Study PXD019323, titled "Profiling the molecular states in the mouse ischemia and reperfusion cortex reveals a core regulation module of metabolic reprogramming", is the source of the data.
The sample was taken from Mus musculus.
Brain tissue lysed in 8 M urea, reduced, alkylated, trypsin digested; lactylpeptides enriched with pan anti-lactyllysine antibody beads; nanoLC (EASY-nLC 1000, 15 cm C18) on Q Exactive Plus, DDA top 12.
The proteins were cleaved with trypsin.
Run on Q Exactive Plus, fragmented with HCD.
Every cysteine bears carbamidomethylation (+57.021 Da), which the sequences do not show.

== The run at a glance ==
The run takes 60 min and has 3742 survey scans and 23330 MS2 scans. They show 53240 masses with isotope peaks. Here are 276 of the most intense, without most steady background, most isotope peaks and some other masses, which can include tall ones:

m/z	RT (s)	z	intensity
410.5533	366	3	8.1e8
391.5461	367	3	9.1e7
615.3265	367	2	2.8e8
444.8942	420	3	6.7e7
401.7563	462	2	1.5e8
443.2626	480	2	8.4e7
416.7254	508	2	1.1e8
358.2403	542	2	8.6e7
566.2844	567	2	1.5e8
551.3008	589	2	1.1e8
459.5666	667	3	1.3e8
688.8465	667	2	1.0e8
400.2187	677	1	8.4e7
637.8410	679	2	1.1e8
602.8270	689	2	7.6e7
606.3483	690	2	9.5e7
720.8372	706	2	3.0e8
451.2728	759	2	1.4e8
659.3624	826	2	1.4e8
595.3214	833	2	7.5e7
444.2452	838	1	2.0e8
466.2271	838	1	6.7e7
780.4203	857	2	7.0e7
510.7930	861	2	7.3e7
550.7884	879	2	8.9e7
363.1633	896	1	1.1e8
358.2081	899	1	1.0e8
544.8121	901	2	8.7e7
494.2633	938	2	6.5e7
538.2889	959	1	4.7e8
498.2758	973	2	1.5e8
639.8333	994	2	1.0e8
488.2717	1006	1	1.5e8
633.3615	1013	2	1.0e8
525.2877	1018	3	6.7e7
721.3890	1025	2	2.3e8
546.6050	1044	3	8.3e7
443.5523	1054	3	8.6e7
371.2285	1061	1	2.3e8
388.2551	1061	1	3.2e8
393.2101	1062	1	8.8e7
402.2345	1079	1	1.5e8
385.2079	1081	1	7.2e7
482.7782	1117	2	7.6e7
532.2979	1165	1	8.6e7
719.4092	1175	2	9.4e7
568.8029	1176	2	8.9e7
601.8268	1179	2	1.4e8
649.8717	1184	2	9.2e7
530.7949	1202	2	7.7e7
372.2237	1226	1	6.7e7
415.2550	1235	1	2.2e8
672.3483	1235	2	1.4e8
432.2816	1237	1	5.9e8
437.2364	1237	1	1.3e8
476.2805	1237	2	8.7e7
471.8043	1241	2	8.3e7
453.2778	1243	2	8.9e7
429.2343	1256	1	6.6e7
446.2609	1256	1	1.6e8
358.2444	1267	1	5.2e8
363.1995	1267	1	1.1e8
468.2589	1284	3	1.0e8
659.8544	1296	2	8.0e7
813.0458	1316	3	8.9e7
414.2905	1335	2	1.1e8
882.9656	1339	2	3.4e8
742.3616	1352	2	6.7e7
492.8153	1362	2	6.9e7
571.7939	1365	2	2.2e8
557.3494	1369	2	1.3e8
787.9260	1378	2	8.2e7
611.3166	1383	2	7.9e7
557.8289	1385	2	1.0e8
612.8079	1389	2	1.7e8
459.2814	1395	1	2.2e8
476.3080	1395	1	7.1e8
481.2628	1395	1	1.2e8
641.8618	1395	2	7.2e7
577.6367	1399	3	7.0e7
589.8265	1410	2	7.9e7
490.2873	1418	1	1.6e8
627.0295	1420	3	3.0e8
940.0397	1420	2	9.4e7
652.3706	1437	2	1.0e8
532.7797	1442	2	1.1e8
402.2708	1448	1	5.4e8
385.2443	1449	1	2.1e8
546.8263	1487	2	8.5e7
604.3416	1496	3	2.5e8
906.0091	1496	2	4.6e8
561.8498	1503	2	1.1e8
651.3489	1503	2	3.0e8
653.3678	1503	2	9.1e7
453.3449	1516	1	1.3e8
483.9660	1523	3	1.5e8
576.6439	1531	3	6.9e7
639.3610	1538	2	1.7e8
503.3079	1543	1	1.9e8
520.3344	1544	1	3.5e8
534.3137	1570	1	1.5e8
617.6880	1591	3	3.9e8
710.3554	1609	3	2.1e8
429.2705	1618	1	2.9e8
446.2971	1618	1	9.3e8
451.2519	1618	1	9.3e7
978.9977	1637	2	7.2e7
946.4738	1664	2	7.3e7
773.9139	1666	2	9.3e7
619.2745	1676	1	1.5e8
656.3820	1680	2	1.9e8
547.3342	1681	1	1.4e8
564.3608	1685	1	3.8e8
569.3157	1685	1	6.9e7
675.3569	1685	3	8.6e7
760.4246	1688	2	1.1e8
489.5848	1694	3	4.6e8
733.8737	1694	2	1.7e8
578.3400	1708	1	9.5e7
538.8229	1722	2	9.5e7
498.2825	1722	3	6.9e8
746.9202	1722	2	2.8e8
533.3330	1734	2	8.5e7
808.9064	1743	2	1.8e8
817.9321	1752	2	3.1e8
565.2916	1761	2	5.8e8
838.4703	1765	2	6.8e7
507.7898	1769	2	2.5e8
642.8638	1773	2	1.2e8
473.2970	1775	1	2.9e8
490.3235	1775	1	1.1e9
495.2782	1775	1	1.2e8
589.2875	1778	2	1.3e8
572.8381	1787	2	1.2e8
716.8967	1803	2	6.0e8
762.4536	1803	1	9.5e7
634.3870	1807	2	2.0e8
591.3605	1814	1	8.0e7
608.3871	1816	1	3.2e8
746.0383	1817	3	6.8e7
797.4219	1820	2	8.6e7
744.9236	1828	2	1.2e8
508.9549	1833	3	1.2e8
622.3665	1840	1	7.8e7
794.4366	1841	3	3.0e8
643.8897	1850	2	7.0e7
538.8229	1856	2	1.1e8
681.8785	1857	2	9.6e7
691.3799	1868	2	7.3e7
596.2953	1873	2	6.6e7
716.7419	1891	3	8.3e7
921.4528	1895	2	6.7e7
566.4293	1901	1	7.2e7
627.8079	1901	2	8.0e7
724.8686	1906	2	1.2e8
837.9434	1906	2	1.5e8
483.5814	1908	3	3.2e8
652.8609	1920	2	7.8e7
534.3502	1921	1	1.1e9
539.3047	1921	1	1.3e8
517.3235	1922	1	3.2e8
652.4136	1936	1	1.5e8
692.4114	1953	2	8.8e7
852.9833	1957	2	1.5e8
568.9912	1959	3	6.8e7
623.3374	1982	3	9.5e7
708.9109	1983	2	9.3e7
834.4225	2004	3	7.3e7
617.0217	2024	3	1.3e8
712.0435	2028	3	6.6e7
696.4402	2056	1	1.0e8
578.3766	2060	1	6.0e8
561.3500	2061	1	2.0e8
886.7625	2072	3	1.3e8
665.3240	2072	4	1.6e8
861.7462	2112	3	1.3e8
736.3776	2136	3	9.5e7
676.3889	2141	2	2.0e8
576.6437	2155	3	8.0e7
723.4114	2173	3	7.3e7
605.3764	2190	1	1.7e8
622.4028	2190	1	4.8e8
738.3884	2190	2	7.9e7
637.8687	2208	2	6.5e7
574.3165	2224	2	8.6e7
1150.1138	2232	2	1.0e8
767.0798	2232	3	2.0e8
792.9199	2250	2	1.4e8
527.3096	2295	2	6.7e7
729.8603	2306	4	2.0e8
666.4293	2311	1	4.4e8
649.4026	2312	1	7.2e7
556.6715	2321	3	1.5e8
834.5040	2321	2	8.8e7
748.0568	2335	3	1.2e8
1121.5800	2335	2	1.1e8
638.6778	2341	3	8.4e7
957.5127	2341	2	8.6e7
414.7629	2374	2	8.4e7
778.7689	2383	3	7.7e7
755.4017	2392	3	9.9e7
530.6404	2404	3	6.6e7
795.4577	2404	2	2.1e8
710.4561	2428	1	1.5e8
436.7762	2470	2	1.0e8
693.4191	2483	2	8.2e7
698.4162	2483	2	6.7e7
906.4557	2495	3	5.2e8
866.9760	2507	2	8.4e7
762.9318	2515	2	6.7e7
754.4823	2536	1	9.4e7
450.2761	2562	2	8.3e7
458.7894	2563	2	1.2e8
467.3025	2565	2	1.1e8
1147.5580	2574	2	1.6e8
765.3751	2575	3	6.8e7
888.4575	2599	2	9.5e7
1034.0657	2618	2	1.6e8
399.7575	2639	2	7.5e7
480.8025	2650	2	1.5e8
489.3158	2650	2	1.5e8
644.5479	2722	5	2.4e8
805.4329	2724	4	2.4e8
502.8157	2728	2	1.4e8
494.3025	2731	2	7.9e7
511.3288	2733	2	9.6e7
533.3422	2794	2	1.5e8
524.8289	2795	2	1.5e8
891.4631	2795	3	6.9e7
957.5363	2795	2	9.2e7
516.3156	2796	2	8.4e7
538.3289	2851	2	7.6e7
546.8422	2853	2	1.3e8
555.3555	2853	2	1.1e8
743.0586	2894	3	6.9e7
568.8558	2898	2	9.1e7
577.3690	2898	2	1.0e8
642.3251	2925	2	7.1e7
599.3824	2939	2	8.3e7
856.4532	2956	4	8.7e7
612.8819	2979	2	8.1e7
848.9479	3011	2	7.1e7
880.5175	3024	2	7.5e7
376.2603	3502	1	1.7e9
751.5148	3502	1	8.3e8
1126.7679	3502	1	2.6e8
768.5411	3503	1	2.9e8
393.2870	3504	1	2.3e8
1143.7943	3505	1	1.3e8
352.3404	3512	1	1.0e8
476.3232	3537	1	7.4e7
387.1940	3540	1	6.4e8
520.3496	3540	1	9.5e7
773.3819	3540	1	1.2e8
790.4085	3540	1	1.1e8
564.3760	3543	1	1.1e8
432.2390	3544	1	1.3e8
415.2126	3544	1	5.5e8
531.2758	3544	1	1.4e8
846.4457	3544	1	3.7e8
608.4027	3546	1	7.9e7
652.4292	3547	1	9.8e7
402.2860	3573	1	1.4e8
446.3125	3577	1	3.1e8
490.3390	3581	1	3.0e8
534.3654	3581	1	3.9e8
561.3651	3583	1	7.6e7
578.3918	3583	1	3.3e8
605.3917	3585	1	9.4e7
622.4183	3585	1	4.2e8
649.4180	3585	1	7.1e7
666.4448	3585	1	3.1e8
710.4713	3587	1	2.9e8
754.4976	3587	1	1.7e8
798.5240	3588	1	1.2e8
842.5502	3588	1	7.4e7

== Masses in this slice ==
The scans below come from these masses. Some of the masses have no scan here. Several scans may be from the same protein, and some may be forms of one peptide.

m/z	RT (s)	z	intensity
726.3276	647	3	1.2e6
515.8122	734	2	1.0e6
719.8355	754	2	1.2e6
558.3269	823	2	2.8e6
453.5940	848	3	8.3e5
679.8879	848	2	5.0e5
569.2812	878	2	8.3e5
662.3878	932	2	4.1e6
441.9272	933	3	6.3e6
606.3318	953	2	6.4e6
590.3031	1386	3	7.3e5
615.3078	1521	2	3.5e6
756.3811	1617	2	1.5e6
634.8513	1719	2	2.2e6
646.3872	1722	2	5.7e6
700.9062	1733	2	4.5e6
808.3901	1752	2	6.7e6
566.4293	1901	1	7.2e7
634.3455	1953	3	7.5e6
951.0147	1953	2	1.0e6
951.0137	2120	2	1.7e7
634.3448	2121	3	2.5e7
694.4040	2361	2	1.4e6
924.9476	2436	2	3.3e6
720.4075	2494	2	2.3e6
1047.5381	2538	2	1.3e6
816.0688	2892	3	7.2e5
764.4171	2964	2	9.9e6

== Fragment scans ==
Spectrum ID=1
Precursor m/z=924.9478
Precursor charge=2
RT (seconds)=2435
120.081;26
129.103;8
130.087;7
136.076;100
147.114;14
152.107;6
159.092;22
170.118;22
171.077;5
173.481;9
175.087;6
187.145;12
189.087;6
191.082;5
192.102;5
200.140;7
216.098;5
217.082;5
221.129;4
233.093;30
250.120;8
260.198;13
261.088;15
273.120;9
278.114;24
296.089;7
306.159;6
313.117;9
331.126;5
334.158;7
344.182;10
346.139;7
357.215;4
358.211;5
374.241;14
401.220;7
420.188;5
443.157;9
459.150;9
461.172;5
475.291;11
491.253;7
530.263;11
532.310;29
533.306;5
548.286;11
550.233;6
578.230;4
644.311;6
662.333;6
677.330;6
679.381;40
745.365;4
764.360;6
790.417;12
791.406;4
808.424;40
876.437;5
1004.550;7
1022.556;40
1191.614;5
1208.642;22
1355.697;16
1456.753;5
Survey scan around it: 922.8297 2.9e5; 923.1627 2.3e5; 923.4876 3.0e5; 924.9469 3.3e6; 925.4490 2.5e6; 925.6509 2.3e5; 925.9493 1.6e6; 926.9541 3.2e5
Matched peaks:
imm Y 136.076
y8 1022.556
y7 808.424
y6 679.381
y5 532.310
imm F 120.081
b2 278.114
y9 1208.642
imm W 159.092
y10 1355.697
b2-NH3 261.088
y3 374.241
y1 147.114
y2 260.198
y7-H2O 790.417
int(FWK[hydroxyisobutyryl]) 548.286
y4 475.291
int(WK[hydroxyisobutyryl]E) 530.263
int(K[hydroxyisobutyryl]E) 344.182
int(GTN) 273.120
int(NDT-H2O) 313.117
y1-H2O 129.103
a2 250.120
y1-NH3 130.087
int(WK[hydroxyisobutyryl]) 401.220
int(FW) 334.158
y8-H2O 1004.550
int(K[hydroxyisobutyryl]EF) 491.253
int(FW-CO) 306.159
int(FWK[hydroxyisobutyryl]E) 677.330
int(DTFW) 550.233
int(DT-CO) 189.087
int(NDT) 331.126
int(DT) 217.082
y11 1456.753
y9-NH3 1191.614
int(TN) 216.098
int(FGTN) 420.188
y3-NH3 357.215
Candidate: YNDTFWK[hydroxyisobutyryl]EFGTNIK, probability 0.90

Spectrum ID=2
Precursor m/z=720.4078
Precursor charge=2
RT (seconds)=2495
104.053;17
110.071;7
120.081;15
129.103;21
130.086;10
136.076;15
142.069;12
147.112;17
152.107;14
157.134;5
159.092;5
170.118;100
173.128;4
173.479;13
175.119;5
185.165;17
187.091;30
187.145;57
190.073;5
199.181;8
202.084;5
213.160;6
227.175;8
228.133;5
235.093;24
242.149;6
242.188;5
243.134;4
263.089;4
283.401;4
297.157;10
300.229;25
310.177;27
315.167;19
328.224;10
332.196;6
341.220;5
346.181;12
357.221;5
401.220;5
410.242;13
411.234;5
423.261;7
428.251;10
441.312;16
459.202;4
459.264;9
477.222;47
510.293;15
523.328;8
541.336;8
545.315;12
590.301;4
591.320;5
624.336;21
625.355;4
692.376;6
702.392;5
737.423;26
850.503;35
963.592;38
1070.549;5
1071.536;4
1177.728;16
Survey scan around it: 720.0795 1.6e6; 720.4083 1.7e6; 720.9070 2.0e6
Matched peaks:
b3 477.222
y8 963.592
y7 850.503
y2 310.177
y6 737.423
a2 235.093
y5 624.336
y1-H2O 129.103
int(INS) 315.167
imm M 104.053
y1 147.112
y9 1177.728
y4 510.293
imm Y 136.076
int(INS-H2O) 297.157
y1-NH3 130.086
int(IINS) 428.251
int(MK[hydroxyisobutyryl]L) 459.264
y3 423.261
int(IIN) 341.220
b4 590.301
b2 263.089
Candidate: MMK[hydroxyisobutyryl]LIINSLYK, probability 0.90

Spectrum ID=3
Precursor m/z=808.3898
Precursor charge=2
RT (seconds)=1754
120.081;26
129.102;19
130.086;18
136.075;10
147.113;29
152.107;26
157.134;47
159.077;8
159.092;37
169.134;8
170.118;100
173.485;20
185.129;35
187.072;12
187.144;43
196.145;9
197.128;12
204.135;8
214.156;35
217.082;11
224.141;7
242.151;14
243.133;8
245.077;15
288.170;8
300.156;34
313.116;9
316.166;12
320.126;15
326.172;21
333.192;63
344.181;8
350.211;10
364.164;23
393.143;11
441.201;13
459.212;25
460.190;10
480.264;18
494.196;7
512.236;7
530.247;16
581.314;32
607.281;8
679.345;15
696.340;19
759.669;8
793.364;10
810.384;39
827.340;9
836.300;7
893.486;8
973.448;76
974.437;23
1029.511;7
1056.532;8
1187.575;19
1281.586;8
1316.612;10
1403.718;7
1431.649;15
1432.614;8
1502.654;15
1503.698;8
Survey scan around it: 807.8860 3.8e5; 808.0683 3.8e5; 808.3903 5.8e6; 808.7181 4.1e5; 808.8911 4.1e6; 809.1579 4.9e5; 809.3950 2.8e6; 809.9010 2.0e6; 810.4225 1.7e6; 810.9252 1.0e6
Matched peaks:
y7 973.448
y2 333.192
a2 157.134
y6 810.384
imm W 159.092
b2 185.129
b3 300.156
y4 581.314
y1 147.113
imm F 120.081
int(DEK[hydroxyisobutyryl]) 459.212
int(EK[hydroxyisobutyryl]-H2O) 326.172
y5 696.340
y8 1187.575
y1-H2O 129.102
y1-NH3 130.086
y3 480.264
int(ADEK[hydroxyisobutyryl]) 530.247
y10 1431.649
int(DE) 245.077
int(DEK[hydroxyisobutyryl]-H2O) 441.201
int(AD) 187.072
y2-NH3 316.166
int(DT) 217.082
int(YND) 393.143
y6-NH3 793.364
imm Y 136.075
y9 1316.612
int(AD-CO) 159.077
int(EK[hydroxyisobutyryl]) 344.181
Candidate: IADEK[hydroxyisobutyryl]YNDTFWK, probability 0.90

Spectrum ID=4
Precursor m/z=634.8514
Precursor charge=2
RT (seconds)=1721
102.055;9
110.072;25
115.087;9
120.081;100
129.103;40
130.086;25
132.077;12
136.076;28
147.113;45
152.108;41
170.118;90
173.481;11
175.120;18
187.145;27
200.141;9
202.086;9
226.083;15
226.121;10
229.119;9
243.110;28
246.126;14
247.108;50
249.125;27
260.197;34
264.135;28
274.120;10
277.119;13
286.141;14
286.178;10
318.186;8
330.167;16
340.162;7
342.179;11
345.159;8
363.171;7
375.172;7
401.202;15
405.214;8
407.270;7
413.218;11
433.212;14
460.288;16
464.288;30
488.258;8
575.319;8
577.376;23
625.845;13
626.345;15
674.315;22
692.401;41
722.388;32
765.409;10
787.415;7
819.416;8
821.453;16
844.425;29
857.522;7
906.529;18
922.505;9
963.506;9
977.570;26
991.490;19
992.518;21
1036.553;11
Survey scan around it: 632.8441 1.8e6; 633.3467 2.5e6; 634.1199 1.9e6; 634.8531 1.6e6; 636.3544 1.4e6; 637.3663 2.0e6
Matched peaks:
imm F 120.081
y1 147.113
y6 692.401
y1-H2O 129.103
y2 260.197
y4 464.288
b7-H2O 844.425
a2 264.135
imm Y 136.076
y8 977.570
y1-NH3 130.086
y5 577.376
b5-H2O 674.315
b8-H2O 991.490
y7 906.529
int(K[hydroxyisobutyryl]D) 330.167
precursor-H2O^2+i 626.345
int(AK[hydroxyisobutyryl]D) 401.202
int(DIGF) 433.212
int(DIG) 286.141
precursor-H2O^2 625.845
b2-H2O 274.120
int(AK[hydroxyisobutyryl]) 286.178
int(DI) 229.119
b3-H2O 345.159
b3 363.171
y3 407.270
Candidate: QYAK[hydroxyisobutyryl]DIGFIK, probability 0.90

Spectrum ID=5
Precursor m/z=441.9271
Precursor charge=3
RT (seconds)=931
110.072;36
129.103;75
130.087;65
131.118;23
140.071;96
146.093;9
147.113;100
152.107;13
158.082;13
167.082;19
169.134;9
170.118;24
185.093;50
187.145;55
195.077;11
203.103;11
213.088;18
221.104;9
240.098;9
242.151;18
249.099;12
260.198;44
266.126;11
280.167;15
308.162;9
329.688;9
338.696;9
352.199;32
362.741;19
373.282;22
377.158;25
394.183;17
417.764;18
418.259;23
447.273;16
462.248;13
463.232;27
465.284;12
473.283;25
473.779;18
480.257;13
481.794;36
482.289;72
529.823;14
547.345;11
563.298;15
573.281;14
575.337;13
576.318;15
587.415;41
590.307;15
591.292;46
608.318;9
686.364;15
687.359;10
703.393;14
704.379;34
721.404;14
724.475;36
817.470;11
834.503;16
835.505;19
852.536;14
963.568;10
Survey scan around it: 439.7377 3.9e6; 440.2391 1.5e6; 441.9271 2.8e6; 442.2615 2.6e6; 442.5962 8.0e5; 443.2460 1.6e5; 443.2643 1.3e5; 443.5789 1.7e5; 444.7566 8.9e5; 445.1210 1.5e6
Matched peaks:
y1 147.113
y1-H2O 129.103
y7-NH3^2 482.289
y1-NH3 130.087
y3^2 187.145
y2 260.198
y4 587.415
imm H 110.072
y5 724.475
y6-NH3^2 418.259
y3 373.282
y5^2 362.741
y6-NH3 835.505
b2-H2O 213.088
int(QQH) 394.183
y6 852.536
int(QHK[hydroxyisobutyryl]) 480.257
int(HK[hydroxyisobutyryl]L) 465.284
a2 203.103
y8^2 547.345
y7-NH3 963.568
int(QQHK[hydroxyisobutyryl]) 608.318
Candidate: ETLQQHK[hydroxyisobutyryl]LLK, probability 0.90

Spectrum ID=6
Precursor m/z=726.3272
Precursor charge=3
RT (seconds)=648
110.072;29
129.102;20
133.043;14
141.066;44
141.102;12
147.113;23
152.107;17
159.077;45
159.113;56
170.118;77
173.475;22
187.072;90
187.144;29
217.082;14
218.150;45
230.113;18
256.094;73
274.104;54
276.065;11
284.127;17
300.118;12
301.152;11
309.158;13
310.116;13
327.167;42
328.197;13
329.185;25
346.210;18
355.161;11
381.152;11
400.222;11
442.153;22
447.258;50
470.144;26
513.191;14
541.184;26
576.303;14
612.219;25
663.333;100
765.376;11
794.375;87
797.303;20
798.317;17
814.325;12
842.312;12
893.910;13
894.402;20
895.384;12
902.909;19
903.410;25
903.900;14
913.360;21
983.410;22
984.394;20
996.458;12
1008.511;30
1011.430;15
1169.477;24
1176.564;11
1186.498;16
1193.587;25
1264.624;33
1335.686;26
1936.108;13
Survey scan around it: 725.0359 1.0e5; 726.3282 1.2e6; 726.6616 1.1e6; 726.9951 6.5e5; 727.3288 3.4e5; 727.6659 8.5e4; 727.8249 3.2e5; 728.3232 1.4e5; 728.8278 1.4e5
Matched peaks:
y6 663.333
b2 187.072
y7 794.375
b3-H2O 256.094
b3 274.104
y4 447.258
a2 159.077
y2 218.150
y11 1264.624
y8 1008.511
imm H 110.072
int(CDGH) 470.144
y3-NH3 329.185
y10 1193.587
y16^2+i 903.410
b12 1169.477
y1 147.113
b9 913.360
y16-NH3^2 894.402
y1-H2O 129.102
b10 984.394
y16^2 902.909
int(TQ) 230.113
y3 346.210
imm C(cam) 133.043
int(SE) 217.082
y5 576.303
y3-H2O 328.197
y16-H2O^2 893.910
int(DGH) 310.116
b8 842.312
y14^2 765.376
y10-NH3 1176.564
b4-H2O 355.161
int(DGHA) 381.152
int(CD) 276.065
int(GQK[hydroxyisobutyryl]) 400.222
int(TQA) 301.152
Candidate: ADSVCDGHAAGQK[hydroxyisobutyryl]MSETQAK, probability 0.90

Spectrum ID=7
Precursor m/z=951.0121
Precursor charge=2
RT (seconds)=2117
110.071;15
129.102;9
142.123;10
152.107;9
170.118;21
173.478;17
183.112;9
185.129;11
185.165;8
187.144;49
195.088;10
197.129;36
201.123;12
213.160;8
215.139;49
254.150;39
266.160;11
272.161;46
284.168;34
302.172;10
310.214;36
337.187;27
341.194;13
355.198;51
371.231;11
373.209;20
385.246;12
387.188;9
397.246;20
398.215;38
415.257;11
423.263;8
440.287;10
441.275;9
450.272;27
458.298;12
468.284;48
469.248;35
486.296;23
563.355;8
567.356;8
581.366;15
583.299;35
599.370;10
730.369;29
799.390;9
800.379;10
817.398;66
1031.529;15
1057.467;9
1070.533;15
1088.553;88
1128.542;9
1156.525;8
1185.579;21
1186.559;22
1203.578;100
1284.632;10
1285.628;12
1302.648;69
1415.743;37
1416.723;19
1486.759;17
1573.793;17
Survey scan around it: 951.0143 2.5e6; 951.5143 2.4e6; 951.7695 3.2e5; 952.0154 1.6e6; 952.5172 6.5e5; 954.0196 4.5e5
Matched peaks:
y11 1203.578
y10 1088.553
y12 1302.648
y8 817.398
b2 215.139
a2 187.144
b5-H2O 468.284
int(GK[hydroxyisobutyryl]) 272.161
y4 398.215
y13 1415.743
b3-H2O 310.214
b2-H2O 197.129
y5 469.248
y6 583.299
y2 284.168
y7 730.369
b5 486.296
y11-NH3 1186.559
y11-H2O 1185.579
int(TLSA) 373.209
b4-H2O 397.246
y15 1573.793
y14 1486.759
y10-H2O 1070.533
imm H 110.071
b6-H2O 581.366
y9 1031.529
y3 341.194
int(LSAL) 385.246
y12-NH3 1285.628
a5 458.298
int(LS) 201.123
int(SALV) 371.231
int(AL) 185.129
b4 415.257
y2-H2O 266.160
int(K[hydroxyisobutyryl]S) 302.172
b6 599.370
int(GH) 195.088
y12-H2O 1284.632
y8-NH3 800.379
y1-H2O 129.102
y8-H2O 799.390
int(DGK[hydroxyisobutyryl]) 387.188
int(LS-H2O) 183.112
int(LV) 213.160
int(LV-CO) 185.165
Candidate: LTLSALVDGK[hydroxyisobutyryl]SFNAGGHK, probability 0.90

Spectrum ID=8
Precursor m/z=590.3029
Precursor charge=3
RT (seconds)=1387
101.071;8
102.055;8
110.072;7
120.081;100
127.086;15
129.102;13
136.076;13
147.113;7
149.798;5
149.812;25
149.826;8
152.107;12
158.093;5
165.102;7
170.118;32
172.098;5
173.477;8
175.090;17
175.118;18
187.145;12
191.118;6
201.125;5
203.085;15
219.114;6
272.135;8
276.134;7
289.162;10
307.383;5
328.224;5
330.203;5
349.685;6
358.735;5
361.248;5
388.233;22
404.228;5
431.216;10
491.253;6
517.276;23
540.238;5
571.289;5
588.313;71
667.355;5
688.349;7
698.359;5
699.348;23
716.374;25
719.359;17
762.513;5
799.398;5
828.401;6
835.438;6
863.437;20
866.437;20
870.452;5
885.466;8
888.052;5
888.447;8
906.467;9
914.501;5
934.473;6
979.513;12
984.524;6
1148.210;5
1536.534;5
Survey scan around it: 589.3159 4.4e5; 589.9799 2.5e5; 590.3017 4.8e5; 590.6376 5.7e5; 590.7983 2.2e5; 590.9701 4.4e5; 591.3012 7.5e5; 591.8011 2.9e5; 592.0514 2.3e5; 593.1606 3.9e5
Matched peaks:
imm F 120.081
y5 588.313
y6 716.374
y6-NH3 699.348
y4 517.276
y3 388.233
y7 863.437
y1 175.118
b3 431.216
y2 289.162
b7 906.467
imm Q 101.071
a1 102.055
y2-NH3 272.135
b7-H2O 888.447
b5 688.349
int(FQ) 276.134
int(FA-CO) 191.118
y8 934.473
y6-H2O^2 349.685
int(FA) 219.114
y6-H2O 698.359
y1-NH3 158.093
y5-NH3 571.289
Candidate: EK[hydroxyisobutyryl]SEKFAFQAEVNR, probability 0.55; or EKSEK[hydroxyisobutyryl]FAFQAEVNR, probability 0.30
The doubt is over which residue is modified.

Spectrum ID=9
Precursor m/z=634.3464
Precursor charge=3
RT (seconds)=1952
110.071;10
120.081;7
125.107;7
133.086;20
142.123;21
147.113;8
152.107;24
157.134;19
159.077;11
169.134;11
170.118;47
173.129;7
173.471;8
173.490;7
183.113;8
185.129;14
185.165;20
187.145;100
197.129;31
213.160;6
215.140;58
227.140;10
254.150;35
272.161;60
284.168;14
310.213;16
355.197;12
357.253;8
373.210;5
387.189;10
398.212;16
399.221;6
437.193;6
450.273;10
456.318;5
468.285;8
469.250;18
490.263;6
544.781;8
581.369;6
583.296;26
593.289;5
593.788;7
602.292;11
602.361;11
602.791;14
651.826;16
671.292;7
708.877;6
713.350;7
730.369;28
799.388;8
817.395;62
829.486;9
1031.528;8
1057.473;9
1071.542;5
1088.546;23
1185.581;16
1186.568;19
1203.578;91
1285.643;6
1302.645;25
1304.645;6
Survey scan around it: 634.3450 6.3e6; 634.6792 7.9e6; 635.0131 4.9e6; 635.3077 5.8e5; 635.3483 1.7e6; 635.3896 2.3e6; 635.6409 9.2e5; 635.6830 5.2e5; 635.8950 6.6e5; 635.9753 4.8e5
The same neutral mass as scan 7, in a different charge state, but 3 min earlier. Recurring here: that scan's y5, y6, y7, y8, y9, y10, y11 and y12.
Matched peaks:
a2 187.145
y11 1203.578
y8 817.395
int(GK[hydroxyisobutyryl]) 272.161
b2 215.140
b2-H2O 197.129
y7 730.369
y6 583.296
y12 1302.645
y10 1088.546
int(LV-CO) 185.165
int(AL-CO) 157.134
y5 469.250
b3-H2O 310.213
y4 398.212
y12^2 651.826
int(AL) 185.129
y11^2+i 602.791
int(SA) 159.077
y11^2 602.292
imm H 110.071
int(DGK[hydroxyisobutyryl]) 387.189
y9 1031.528
y10^2 544.781
b5-H2O 468.285
y1 147.113
y8-H2O 799.388
y11-H2O^2+i 593.788
imm F 120.081
b6-H2O 581.369
int(ALVD) 399.221
int(LV) 213.160
y11-H2O^2 593.289
int(TLSA) 373.210
Candidate: LTLSALVDGK[hydroxyisobutyryl]SFNAGGHK, probability 0.90

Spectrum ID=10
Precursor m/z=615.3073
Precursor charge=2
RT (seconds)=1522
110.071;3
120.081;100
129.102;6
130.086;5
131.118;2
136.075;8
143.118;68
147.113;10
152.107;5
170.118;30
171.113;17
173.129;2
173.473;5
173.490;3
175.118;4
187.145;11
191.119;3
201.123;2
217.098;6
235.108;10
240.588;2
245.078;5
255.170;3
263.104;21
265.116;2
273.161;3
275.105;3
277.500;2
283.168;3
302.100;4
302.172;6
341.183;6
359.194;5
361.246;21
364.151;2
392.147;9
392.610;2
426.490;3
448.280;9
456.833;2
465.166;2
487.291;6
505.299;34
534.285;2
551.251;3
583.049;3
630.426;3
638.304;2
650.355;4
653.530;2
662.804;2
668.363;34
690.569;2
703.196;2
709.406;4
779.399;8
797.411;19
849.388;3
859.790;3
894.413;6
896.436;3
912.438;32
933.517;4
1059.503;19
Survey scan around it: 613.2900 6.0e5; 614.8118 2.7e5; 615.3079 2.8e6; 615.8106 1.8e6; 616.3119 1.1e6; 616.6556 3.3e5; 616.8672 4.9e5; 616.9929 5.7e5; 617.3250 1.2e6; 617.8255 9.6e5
Matched peaks:
imm F 120.081
a2 143.118
y4 505.299
y5 668.363
y7 912.438
int(FD) 263.104
y2 361.246
y6 797.411
y8 1059.503
b2 171.113
y1 147.113
int(FD-CO) 235.108
y3 448.280
int(FDE) 392.147
imm Y 136.075
y6-H2O 779.399
y4-H2O 487.291
y1-H2O 129.102
int(SK[hydroxyisobutyryl]) 302.172
y7-H2O 894.413
int(GSK[hydroxyisobutyryl]-H2O) 341.183
y1-NH3 130.086
int(DE) 245.078
int(GSK[hydroxyisobutyryl]) 359.194
y5-H2O 650.355
int(DEYG) 465.166
Candidate: GLFDEYGSK[hydroxyisobutyryl]K, probability 0.90

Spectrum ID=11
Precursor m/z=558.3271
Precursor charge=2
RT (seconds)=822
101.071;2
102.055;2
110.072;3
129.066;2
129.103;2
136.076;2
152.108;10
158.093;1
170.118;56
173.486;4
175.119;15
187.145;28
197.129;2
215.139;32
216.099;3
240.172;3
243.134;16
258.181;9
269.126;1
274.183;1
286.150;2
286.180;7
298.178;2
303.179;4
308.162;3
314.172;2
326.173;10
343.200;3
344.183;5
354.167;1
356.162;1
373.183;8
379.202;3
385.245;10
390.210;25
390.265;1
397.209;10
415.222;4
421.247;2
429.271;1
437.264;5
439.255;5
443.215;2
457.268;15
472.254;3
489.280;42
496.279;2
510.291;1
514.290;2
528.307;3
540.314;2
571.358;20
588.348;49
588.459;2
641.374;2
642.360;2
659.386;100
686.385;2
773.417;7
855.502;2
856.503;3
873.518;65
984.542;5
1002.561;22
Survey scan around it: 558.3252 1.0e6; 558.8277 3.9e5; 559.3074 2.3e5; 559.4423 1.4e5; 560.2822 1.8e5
Matched peaks:
y6 659.386
y7 873.518
y5 588.348
y4 489.280
a2 215.139
y3 390.210
y8 1002.561
b2 243.134
y1 175.119
b3 457.268
int(EK[hydroxyisobutyryl]-H2O) 326.173
int(EK[hydroxyisobutyryl]A-H2O) 397.209
int(K[hydroxyisobutyryl]AV) 385.245
y3-NH3 373.183
int(EK[hydroxyisobutyryl]) 344.183
y8-H2O 984.542
b3-H2O 439.255
y7^2 437.264
int(EK[hydroxyisobutyryl]A) 415.222
y2 303.179
b4 528.307
y4-NH3 472.254
int(SQ) 216.099
y7-H2O 855.502
int(EK[hydroxyisobutyryl]AV) 514.290
y2-NH3 286.150
imm E 102.055
y6-NH3 642.360
imm Q 101.071
y6-H2O 641.374
y1-NH3 158.093
b4-H2O 510.291
a3 429.271
Candidate: IEK[hydroxyisobutyryl]AVVSQR, probability 0.90

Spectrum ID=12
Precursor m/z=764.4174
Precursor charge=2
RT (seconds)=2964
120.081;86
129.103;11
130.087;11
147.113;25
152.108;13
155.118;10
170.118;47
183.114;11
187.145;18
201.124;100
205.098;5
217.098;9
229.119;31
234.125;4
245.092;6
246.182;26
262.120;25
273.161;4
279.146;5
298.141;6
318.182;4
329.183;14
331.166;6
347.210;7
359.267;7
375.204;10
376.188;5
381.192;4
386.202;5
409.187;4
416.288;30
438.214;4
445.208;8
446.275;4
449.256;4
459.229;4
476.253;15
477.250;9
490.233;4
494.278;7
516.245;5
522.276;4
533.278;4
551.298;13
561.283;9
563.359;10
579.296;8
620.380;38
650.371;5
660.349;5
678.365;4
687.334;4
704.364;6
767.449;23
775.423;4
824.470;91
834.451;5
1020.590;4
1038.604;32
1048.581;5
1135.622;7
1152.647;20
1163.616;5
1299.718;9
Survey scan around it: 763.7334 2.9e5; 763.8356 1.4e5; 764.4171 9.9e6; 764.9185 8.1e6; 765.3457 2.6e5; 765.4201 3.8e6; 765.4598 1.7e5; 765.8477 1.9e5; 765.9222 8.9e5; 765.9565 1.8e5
Matched peaks:
a2 201.124
y8 824.470
imm F 120.081
y6 620.380
y9 1038.604
b2 229.119
y4 416.288
y2 246.182
y1 147.113
int(FN) 262.120
y7 767.449
y10 1152.647
int(FNK[hydroxyisobutyryl]) 476.253
int(NK[hydroxyisobutyryl]) 329.183
y1-H2O 129.103
y1-NH3 130.087
y5 563.359
int(IFN) 375.204
y11 1299.718
y3 359.267
y10-NH3 1135.622
b5 704.364
b3 376.188
int(GF) 205.098
int(NK[hydroxyisobutyryl]G) 386.202
int(FN-CO) 234.125
int(FGL) 318.182
b4 490.233
b6^2 381.192
int(GFGF) 409.187
b5-NH3 687.334
int(FNK[hydroxyisobutyryl]G) 533.278
Candidate: DIFNK[hydroxyisobutyryl]GFGFGLVK, probability 0.90

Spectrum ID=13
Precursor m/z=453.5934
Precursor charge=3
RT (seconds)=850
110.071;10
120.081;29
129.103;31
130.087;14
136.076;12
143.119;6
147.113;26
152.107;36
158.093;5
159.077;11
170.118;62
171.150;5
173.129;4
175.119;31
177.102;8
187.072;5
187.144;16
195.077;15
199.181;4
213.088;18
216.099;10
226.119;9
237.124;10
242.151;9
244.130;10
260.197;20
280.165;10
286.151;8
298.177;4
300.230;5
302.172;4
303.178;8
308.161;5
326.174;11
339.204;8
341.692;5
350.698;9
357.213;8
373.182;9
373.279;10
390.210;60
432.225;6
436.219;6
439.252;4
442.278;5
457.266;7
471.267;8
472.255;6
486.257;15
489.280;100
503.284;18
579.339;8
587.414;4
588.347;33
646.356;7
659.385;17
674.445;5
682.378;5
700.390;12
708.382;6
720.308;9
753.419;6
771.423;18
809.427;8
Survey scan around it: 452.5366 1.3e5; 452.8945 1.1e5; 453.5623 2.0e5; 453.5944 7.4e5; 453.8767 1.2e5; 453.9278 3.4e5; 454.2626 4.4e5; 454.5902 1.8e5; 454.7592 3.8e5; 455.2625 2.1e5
Relative to scan 11, this peptide measures about 243.12 Da heavier. Recurring here: that scan's y1, y2, y3, y4, y5 and y6. Moved by the same mass: scan 11's b2 to 486.257 (b4 here), b3 to 700.390 (b5 here), b4 to 771.423 (b6 here).
Matched peaks:
y4 489.280
y3 390.210
y5 588.347
y1 175.119
b6 771.423
y6 659.385
b4 486.257
b5 700.390
b2 244.130
int(SQ) 216.099
y3-NH3 373.182
b5^2 350.698
b2-H2O 226.119
b3 357.213
y2 303.178
b3-H2O 339.204
y4-H2O 471.267
y2-NH3 286.151
int(IEK[hydroxyisobutyryl]) 457.266
y4-NH3 472.255
b6-H2O 753.419
b5-H2O 682.378
b5-H2O^2 341.692
y1-NH3 158.093
Candidate: DKIEK[hydroxyisobutyryl]AVVSQR, probability 0.90

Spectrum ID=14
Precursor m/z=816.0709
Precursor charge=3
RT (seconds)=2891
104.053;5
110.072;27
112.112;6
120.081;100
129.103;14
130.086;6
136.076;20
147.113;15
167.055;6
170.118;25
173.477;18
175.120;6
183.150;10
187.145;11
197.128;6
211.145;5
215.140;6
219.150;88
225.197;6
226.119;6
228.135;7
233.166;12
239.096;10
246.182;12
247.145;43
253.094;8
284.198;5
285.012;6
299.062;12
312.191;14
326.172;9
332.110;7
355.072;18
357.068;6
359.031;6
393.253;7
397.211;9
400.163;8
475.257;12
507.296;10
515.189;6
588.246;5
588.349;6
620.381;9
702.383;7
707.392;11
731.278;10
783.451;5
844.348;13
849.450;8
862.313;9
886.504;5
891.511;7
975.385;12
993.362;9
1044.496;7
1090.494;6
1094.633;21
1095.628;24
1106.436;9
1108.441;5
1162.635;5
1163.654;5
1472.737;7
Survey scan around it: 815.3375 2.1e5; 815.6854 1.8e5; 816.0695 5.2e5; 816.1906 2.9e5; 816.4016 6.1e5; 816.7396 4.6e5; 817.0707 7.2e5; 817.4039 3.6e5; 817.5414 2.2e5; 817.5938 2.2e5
Matched peaks:
imm F 120.081
a2 219.150
b2 247.145
imm H 110.072
y8+i 1095.628
y8 1094.633
imm Y 136.076
y1 147.113
int(PK[hydroxyisobutyryl]) 312.191
y1-H2O 129.103
y2 246.182
int(PK[hydroxyisobutyryl]Y) 475.257
int(IT-CO) 187.145
y4 507.296
y5 620.381
int(HD) 253.094
int(DFH) 400.163
int(PK[hydroxyisobutyryl]YLNF) 849.450
y3 393.253
int(TDD) 332.110
int(PK[hydroxyisobutyryl]YLN) 702.383
int(LN) 228.135
int(DDFH) 515.189
y1-NH3 130.086
int(IT) 215.140
y3^2 197.128
b9 1090.494
int(PK[hydroxyisobutyryl]-CO) 284.198
y6 783.451
imm M 104.053
Candidate: VFITDDFHDMMPK[hydroxyisobutyryl]YLNFVK, probability 0.90

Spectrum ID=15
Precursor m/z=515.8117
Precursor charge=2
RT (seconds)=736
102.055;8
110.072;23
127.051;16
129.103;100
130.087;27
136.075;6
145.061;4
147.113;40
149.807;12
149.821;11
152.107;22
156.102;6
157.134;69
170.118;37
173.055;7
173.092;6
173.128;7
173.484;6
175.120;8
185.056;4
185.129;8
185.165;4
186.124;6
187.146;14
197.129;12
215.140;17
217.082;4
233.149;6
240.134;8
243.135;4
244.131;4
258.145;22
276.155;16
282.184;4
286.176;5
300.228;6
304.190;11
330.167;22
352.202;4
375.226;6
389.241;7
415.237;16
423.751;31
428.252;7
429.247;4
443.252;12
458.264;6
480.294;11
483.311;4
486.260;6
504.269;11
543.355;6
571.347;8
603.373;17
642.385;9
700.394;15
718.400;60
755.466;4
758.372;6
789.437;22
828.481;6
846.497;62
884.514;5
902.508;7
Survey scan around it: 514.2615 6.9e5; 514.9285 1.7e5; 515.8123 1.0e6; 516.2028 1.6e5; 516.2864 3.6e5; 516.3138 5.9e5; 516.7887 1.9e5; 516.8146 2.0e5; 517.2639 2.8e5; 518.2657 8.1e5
Matched peaks:
y1-H2O 129.103
a2 157.134
y6 846.497
y5 718.400
y1 147.113
y6^2 423.751
y1-NH3 130.087
y2-H2O 258.145
int(DK[hydroxyisobutyryl]) 330.167
int(IE-CO) 215.140
y4 603.373
y6-NH3^2 415.237
y2 276.155
y5-H2O 700.394
int(DK[hydroxyisobutyryl]I) 443.252
y7^2 480.294
b5 642.385
b2 185.129
imm E 102.055
int(LKDK[hydroxyisobutyryl]) 571.347
y3 389.241
b4 428.252
y6-H2O 828.481
int(KDK[hydroxyisobutyryl]) 458.264
b7 884.514
int(KD) 244.131
b6 755.466
int(IE) 243.135
Candidate: ALKDK[hydroxyisobutyryl]IEK, probability 0.90

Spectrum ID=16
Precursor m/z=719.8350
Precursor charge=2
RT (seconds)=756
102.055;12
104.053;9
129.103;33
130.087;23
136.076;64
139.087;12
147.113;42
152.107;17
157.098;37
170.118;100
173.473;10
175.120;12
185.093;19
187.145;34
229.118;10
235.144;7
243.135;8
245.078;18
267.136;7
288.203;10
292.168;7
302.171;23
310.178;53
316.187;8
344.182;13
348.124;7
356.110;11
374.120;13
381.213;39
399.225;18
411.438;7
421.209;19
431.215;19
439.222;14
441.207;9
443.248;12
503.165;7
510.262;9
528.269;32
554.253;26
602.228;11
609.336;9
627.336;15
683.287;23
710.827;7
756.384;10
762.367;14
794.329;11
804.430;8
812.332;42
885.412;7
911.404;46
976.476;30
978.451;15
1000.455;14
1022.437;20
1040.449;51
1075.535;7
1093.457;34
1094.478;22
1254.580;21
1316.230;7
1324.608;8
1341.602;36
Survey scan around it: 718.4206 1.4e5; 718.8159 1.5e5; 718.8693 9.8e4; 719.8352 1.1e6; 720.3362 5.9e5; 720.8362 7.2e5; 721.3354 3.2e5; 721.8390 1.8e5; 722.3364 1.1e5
Matched peaks:
imm Y 136.076
y2 310.178
y8 1040.449
y7 911.404
y1 147.113
y6 812.332
b3-H2O 381.213
a2 157.098
y10 1341.602
y1-H2O 129.103
b4 528.269
y4 554.253
int(SK[hydroxyisobutyryl]) 302.171
y5 683.287
y1-NH3 130.087
y9 1254.580
y8-H2O 1022.437
b2 185.093
int(SK[hydroxyisobutyryl]E) 431.215
y3-H2O 421.209
int(ED) 245.078
b3 399.225
b5 627.336
b8 1000.455
y3 439.222
int(K[hydroxyisobutyryl]E) 344.182
int(EED) 374.120
imm E 102.055
y6-H2O 794.329
int(EED-H2O) 356.110
b6 756.384
int(EV) 229.118
b5-H2O 609.336
b4-H2O 510.262
int(K[hydroxyisobutyryl]E-CO) 316.187
b7 885.412
y2-H2O 292.168
precursor-H2O^2 710.827
int(EEDE) 503.165
Candidate: PSK[hydroxyisobutyryl]EVEEDEYK, probability 0.90

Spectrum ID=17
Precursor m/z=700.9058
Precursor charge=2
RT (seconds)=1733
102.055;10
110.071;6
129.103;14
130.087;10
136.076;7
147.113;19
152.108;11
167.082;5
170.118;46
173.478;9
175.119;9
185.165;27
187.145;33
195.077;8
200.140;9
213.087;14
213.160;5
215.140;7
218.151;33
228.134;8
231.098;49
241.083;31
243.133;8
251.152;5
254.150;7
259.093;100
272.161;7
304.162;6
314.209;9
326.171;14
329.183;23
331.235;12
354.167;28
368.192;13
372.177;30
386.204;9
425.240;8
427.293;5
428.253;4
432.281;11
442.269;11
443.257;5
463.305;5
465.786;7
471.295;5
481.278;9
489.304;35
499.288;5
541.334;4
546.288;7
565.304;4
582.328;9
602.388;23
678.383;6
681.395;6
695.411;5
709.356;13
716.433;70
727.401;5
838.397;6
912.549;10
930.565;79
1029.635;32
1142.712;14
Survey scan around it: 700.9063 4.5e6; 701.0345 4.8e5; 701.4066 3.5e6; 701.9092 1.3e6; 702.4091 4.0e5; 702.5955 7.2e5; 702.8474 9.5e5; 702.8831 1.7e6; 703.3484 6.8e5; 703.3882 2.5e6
Matched peaks:
b2 259.093
y8 930.565
y7 716.433
a2 231.098
y5 489.304
y2 218.151
int(TI-CO) 187.145
y9 1029.635
b2-H2O 241.083
b3 372.177
b3-H2O 354.167
int(LV-CO) 185.165
y6 602.388
int(K[hydroxyisobutyryl]N) 329.183
y1 147.113
y10 1142.712
y1-H2O 129.103
y3 331.235
int(K[hydroxyisobutyryl]NL) 442.269
y4 432.281
y8-H2O 912.549
a1 102.055
y1-NH3 130.087
y3-NH3 314.209
int(NLGT) 386.204
y2-H2O 200.140
int(EL) 243.133
int(NL) 228.134
int(LGT-H2O) 254.150
y8^2 465.786
int(LGT) 272.161
int(TI) 215.140
int(LVK[hydroxyisobutyryl]) 427.293
int(K[hydroxyisobutyryl]NLG) 499.288
y5-H2O 471.295
int(LV) 213.160
int(VK[hydroxyisobutyryl]N) 428.253
int(LVK[hydroxyisobutyryl]N) 541.334
Candidate: EELVK[hydroxyisobutyryl]NLGTIAK, probability 0.90

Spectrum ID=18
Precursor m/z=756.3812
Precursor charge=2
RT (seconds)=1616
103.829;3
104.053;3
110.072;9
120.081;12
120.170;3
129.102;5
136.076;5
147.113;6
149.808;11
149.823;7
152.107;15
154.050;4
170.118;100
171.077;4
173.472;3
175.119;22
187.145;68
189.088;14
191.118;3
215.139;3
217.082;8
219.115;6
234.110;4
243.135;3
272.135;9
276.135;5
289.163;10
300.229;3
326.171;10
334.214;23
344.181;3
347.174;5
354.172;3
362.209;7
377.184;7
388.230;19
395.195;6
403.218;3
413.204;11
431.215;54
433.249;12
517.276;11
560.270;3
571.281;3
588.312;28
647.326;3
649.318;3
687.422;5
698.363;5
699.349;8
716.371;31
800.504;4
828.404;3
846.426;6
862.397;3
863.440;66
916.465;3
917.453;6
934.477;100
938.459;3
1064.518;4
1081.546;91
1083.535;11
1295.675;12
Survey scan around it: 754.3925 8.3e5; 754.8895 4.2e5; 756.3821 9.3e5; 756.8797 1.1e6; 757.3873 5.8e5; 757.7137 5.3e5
Matched peaks:
y8 934.477
y9 1081.546
y7 863.440
b3 431.215
y6 716.371
y5 588.312
int(K[hydroxyisobutyryl]F-CO) 334.214
y1 175.119
y3 388.230
a2 189.088
y10 1295.675
imm F 120.081
int(K[hydroxyisobutyryl]FA) 433.249
y4 517.276
b3-H2O 413.204
y2 289.163
int(EK[hydroxyisobutyryl]-H2O) 326.171
y2-NH3 272.135
y6-NH3 699.349
b2 217.082
int(K[hydroxyisobutyryl]F) 362.209
int(FA) 219.115
y8-NH3 917.453
y6-H2O 698.363
int(AFQ) 347.174
int(FQ) 276.135
y9-NH3 1064.518
y5-NH3 571.281
y8-H2O 916.465
b4-H2O 560.270
int(EK[hydroxyisobutyryl]) 344.181
b5 649.318
int(FA-CO) 191.118
a3 403.218
Candidate: SEK[hydroxyisobutyryl]FAFQAEVNR, probability 0.90

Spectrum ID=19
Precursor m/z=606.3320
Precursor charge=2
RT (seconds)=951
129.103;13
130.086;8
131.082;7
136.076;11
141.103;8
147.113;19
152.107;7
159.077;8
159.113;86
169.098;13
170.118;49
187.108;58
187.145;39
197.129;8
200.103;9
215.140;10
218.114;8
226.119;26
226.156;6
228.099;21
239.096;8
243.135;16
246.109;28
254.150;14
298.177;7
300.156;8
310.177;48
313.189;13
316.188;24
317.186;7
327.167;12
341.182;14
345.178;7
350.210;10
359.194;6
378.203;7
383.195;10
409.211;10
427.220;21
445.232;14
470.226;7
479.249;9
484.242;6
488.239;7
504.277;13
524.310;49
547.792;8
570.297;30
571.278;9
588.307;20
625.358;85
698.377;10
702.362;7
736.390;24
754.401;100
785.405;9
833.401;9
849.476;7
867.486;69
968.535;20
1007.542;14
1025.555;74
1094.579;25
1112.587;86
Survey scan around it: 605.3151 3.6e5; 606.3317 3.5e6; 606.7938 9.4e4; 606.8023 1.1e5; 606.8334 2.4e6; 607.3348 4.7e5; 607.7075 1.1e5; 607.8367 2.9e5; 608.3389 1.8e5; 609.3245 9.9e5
Matched peaks:
y5 754.401
y9 1112.587
a2 159.113
y4 625.358
y8 1025.555
y6 867.486
b2 187.108
y3 524.310
y2 310.177
int(TL-CO) 187.145
int(SGT) 246.109
b3-H2O 226.119
y9-H2O 1094.579
int(TK[hydroxyisobutyryl]) 316.188
y5-H2O 736.390
int(SGT-H2O) 228.099
int(ETK[hydroxyisobutyryl]-H2O) 427.220
y7 968.535
y1 147.113
int(LE) 243.135
y8-H2O 1007.542
int(ETK[hydroxyisobutyryl]) 445.232
b2-H2O 169.098
y8-H2O^2 504.277
y1-H2O 129.103
b4-H2O 327.167
imm Y 136.076
int(TL) 215.140
int(K[hydroxyisobutyryl]Y-CO) 350.210
int(TK[hydroxyisobutyryl]Y) 479.249
int(TL-H2O) 197.129
y1-NH3 130.086
int(GT) 159.077
y9-H2O^2 547.792
y6-H2O 849.476
a4 317.186
int(GT-CO) 131.082
b4 345.178
int(TK[hydroxyisobutyryl]-H2O) 298.177
int(K[hydroxyisobutyryl]Y) 378.203
int(SGTL) 359.194
Candidate: VSGTLETK[hydroxyisobutyryl]YK, probability 0.90

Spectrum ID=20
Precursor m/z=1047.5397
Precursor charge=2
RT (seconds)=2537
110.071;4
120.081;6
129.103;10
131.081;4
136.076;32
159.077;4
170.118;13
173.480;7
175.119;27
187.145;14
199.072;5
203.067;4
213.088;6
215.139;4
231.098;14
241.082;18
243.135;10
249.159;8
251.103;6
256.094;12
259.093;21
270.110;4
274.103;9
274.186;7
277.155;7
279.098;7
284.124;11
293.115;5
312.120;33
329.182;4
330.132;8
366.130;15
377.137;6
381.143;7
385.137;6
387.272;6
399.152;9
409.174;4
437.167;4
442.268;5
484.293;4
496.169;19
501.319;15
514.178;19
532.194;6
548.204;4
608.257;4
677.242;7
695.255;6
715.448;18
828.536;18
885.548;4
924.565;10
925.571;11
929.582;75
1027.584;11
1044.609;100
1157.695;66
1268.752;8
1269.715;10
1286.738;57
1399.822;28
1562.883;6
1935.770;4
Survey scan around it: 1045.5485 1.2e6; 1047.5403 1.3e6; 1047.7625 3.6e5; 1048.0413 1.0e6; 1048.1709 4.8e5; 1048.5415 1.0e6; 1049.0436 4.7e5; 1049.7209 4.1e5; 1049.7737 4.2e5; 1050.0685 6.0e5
Matched peaks:
y8 1044.609
y7 929.582
y9 1157.695
y10 1286.738
b3-H2O 312.120
imm Y 136.076
y11 1399.822
y1 175.119
b2 259.093
b5-H2O 514.178
b2-H2O 241.082
y5 715.448
y6 828.536
y4 501.319
int(SDY) 366.130
a2 231.098
int(TI-CO) 187.145
int(ASD-H2O) 256.094
y8-NH3 1027.584
y10-NH3 1269.715
int(LE) 243.135
int(ASD) 274.103
b4-H2O 399.152
b3 330.132
int(YL-CO) 249.159
y2 274.186
b6-H2O 677.242
int(DY) 279.098
int(YL) 277.155
y3 387.272
b6 695.255
b5 532.194
int(DY-CO) 251.103
y12 1562.883
int(IK[hydroxyisobutyryl]N) 442.268
int(SD) 203.067
y4-NH3 484.293
int(ASDY) 437.167
int(AS-CO) 131.081
int(TI) 215.139
int(AS) 159.077
int(K[hydroxyisobutyryl]N) 329.182
Candidate: EEASDYLELDTIK[hydroxyisobutyryl]NLVR, probability 0.90

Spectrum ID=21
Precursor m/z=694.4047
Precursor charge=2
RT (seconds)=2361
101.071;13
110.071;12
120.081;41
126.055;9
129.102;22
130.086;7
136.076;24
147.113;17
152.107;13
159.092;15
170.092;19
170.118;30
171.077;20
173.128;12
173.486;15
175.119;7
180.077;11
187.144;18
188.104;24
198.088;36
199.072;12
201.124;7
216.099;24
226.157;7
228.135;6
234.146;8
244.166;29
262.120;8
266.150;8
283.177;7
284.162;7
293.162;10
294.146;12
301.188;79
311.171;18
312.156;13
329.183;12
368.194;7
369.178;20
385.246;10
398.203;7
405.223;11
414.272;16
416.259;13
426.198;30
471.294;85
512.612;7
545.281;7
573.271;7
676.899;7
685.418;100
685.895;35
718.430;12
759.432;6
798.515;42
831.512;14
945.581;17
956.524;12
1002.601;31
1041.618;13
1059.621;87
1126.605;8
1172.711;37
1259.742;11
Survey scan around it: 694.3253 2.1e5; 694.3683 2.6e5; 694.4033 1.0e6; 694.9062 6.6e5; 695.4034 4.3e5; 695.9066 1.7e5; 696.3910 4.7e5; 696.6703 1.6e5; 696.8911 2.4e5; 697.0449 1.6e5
Matched peaks:
y10 1059.621
y5 471.294
y3 301.188
y7 798.515
imm F 120.081
y11 1172.711
b2-H2O 198.088
precursor-NH3^2 685.895
y9 1002.601
b5-NH3 426.198
y2 244.166
b2 216.099
a2 188.104
y1-H2O 129.102
b4-NH3 369.178
b3-H2O 311.171
y8 945.581
y1 147.113
y4 414.272
b3-NH3 312.156
a1 101.071
b3 329.183
b2-NH3 199.072
int(SL-CO) 173.128
b9-H2O 956.524
y12 1259.742
int(LK[hydroxyisobutyryl]G) 385.246
int(GGF) 262.120
y3-H2O 283.177
b4-H2O 368.194
int(SL) 201.124
b6-NH3 573.271
y1-NH3 130.086
y2-H2O 226.157
y3-NH3 284.162
int(LGG) 228.135
Candidate: QSLGGFLK[hydroxyisobutyryl]GLGPK, probability 0.90

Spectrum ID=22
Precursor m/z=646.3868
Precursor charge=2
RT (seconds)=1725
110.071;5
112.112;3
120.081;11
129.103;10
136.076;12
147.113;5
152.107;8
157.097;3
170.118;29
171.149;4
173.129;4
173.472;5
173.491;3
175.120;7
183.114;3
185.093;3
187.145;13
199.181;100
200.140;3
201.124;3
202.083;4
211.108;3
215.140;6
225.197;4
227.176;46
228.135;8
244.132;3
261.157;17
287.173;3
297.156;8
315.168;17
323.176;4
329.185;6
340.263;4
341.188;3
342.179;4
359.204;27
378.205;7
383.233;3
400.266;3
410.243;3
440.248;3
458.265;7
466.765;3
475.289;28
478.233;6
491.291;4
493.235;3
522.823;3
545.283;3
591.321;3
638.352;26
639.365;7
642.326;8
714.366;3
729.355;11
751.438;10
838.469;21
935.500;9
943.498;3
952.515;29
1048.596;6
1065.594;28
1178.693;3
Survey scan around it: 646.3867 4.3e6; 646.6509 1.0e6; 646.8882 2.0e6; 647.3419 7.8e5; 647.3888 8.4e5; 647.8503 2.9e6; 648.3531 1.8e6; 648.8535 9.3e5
Matched peaks:
a2 199.181
b2 227.176
y7 952.515
y8 1065.594
y3 475.289
y4 638.352
y6 838.469
y2 261.157
int(INS) 315.168
imm Y 136.076
y1-H2O 129.103
y5 751.438
int(IN) 228.135
int(INS-H2O) 297.156
int(YK[hydroxyisobutyryl]) 378.205
y3-NH3 458.265
int(K[hydroxyisobutyryl]N) 329.185
int(NSLY) 478.233
y1 147.113
int(NS) 202.083
b3 340.263
int(SL-CO) 173.129
int(LYK[hydroxyisobutyryl]) 491.291
int(IN-CO) 200.140
int(SL) 201.124
y9 1178.693
int(SL-H2O) 183.114
y2-NH3 244.132
Candidate: LIINSLYK[hydroxyisobutyryl]NK, probability 0.90

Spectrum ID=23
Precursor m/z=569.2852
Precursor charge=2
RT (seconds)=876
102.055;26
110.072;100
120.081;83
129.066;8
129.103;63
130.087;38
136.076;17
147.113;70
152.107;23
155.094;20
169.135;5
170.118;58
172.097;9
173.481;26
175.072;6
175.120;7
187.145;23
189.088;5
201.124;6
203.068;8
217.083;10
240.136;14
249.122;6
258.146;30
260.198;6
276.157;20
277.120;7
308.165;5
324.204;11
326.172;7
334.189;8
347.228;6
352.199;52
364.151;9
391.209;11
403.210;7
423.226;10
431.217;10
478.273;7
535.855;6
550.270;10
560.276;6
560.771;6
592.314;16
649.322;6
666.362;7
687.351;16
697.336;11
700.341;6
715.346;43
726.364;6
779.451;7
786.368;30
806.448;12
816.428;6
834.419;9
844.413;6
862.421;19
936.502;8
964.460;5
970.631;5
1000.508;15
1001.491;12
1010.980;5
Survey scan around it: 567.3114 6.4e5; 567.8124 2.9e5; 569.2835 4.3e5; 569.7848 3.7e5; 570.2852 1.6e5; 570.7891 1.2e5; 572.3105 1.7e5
Matched peaks:
imm H 110.072
imm F 120.081
y1 147.113
y1-H2O 129.103
b2 352.199
b5 715.346
y1-NH3 130.087
y2-H2O 258.146
y6 786.368
imm E 102.055
y2 276.157
b6 862.421
a5 687.351
y7 1000.508
a2 324.204
b5-H2O 697.336
int(SE) 217.083
b4-H2O 550.270
y3 423.226
int(K[hydroxyisobutyryl]SE) 431.217
a6 834.419
int(SEF) 364.151
b2-H2O 334.189
int(EF) 277.120
b6-H2O 844.413
precursor-NH3^2 560.771
int(EF-CO) 249.122
precursor-H2O^2 560.276
int(SE-CO) 189.088
Candidate: HK[hydroxyisobutyryl]SEFFEK, probability 0.90

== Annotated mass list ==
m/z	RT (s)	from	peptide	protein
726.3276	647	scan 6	ADSVCDGHAAGQK[hydroxyisobutyryl]MSETQAK	Bcas1
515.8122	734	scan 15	ALKDK[hydroxyisobutyryl]IEK	Hsp90b1
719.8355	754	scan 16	PSK[hydroxyisobutyryl]EVEEDEYK	Hsp90b1
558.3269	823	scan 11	IEK[hydroxyisobutyryl]AVVSQR	Hsp90b1
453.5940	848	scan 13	DKIEK[hydroxyisobutyryl]AVVSQR	Hsp90b1
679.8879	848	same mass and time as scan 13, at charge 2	DKIEK[hydroxyisobutyryl]AVVSQR	Hsp90b1
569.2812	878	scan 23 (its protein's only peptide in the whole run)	HK[hydroxyisobutyryl]SEFFEK	Armt1 (rests on one peptide)
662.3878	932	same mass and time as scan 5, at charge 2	ETLQQHK[hydroxyisobutyryl]LLK	Hsp90b1
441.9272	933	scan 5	ETLQQHK[hydroxyisobutyryl]LLK	Hsp90b1
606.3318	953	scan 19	VSGTLETK[hydroxyisobutyryl]YK	Vdac2
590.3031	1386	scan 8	EK[hydroxyisobutyryl]SEKFAFQAEVNR (site uncertain)	Hsp90b1
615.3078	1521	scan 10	GLFDEYGSK[hydroxyisobutyryl]K	Hsp90b1
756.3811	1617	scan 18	SEK[hydroxyisobutyryl]FAFQAEVNR	Hsp90b1
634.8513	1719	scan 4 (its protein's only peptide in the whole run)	QYAK[hydroxyisobutyryl]DIGFIK	Rps29 (rests on one peptide)
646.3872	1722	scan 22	LIINSLYK[hydroxyisobutyryl]NK	Hsp90b1
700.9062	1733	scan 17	EELVK[hydroxyisobutyryl]NLGTIAK	Hsp90b1
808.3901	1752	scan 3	IADEK[hydroxyisobutyryl]YNDTFWK	Hsp90b1
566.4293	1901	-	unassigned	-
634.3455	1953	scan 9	LTLSALVDGK[hydroxyisobutyryl]SFNAGGHK	Vdac2
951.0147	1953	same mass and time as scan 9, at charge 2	LTLSALVDGK[hydroxyisobutyryl]SFNAGGHK	Vdac2
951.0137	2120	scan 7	LTLSALVDGK[hydroxyisobutyryl]SFNAGGHK	Vdac2
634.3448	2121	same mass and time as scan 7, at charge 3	LTLSALVDGK[hydroxyisobutyryl]SFNAGGHK	Vdac2
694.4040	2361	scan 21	QSLGGFLK[hydroxyisobutyryl]GLGPK	Bcas1
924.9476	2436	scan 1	YNDTFWK[hydroxyisobutyryl]EFGTNIK	Hsp90b1
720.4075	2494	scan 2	MMK[hydroxyisobutyryl]LIINSLYK	Hsp90b1
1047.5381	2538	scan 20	EEASDYLELDTIK[hydroxyisobutyryl]NLVR	Hsp90b1
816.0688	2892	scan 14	VFITDDFHDMMPK[hydroxyisobutyryl]YLNFVK	Hsp90b1
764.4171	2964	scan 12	DIFNK[hydroxyisobutyryl]GFGFGLVK	Vdac2

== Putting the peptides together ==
- Scans 1, 2, 3, 5, 8, 10, 11, 13, 14, 15, 16, 17, 18, 20 and 22: 15 peptides of Endoplasmin (Hsp90b1, P08113). These scans cover residues 71-97, 157-168, 253-269, 346-356, 396-405, 416-434, 449-458, 475-493 and 626-639 of its 802 residues.
- Scans 6 and 21: 2 peptides of Breast carcinoma-amplified sequence 1 homolog (Bcas1, Q80YN3). These scans cover residues 314-333 and 600-612 of its 633 residues.
- Scans 7, 9, 12 and 19: 3 peptides of Non-selective voltage-gated ion channel VDAC2 (Vdac2, Q60930). These scans cover residues 28-40, 66-75 and 269-286 of its 295 residues.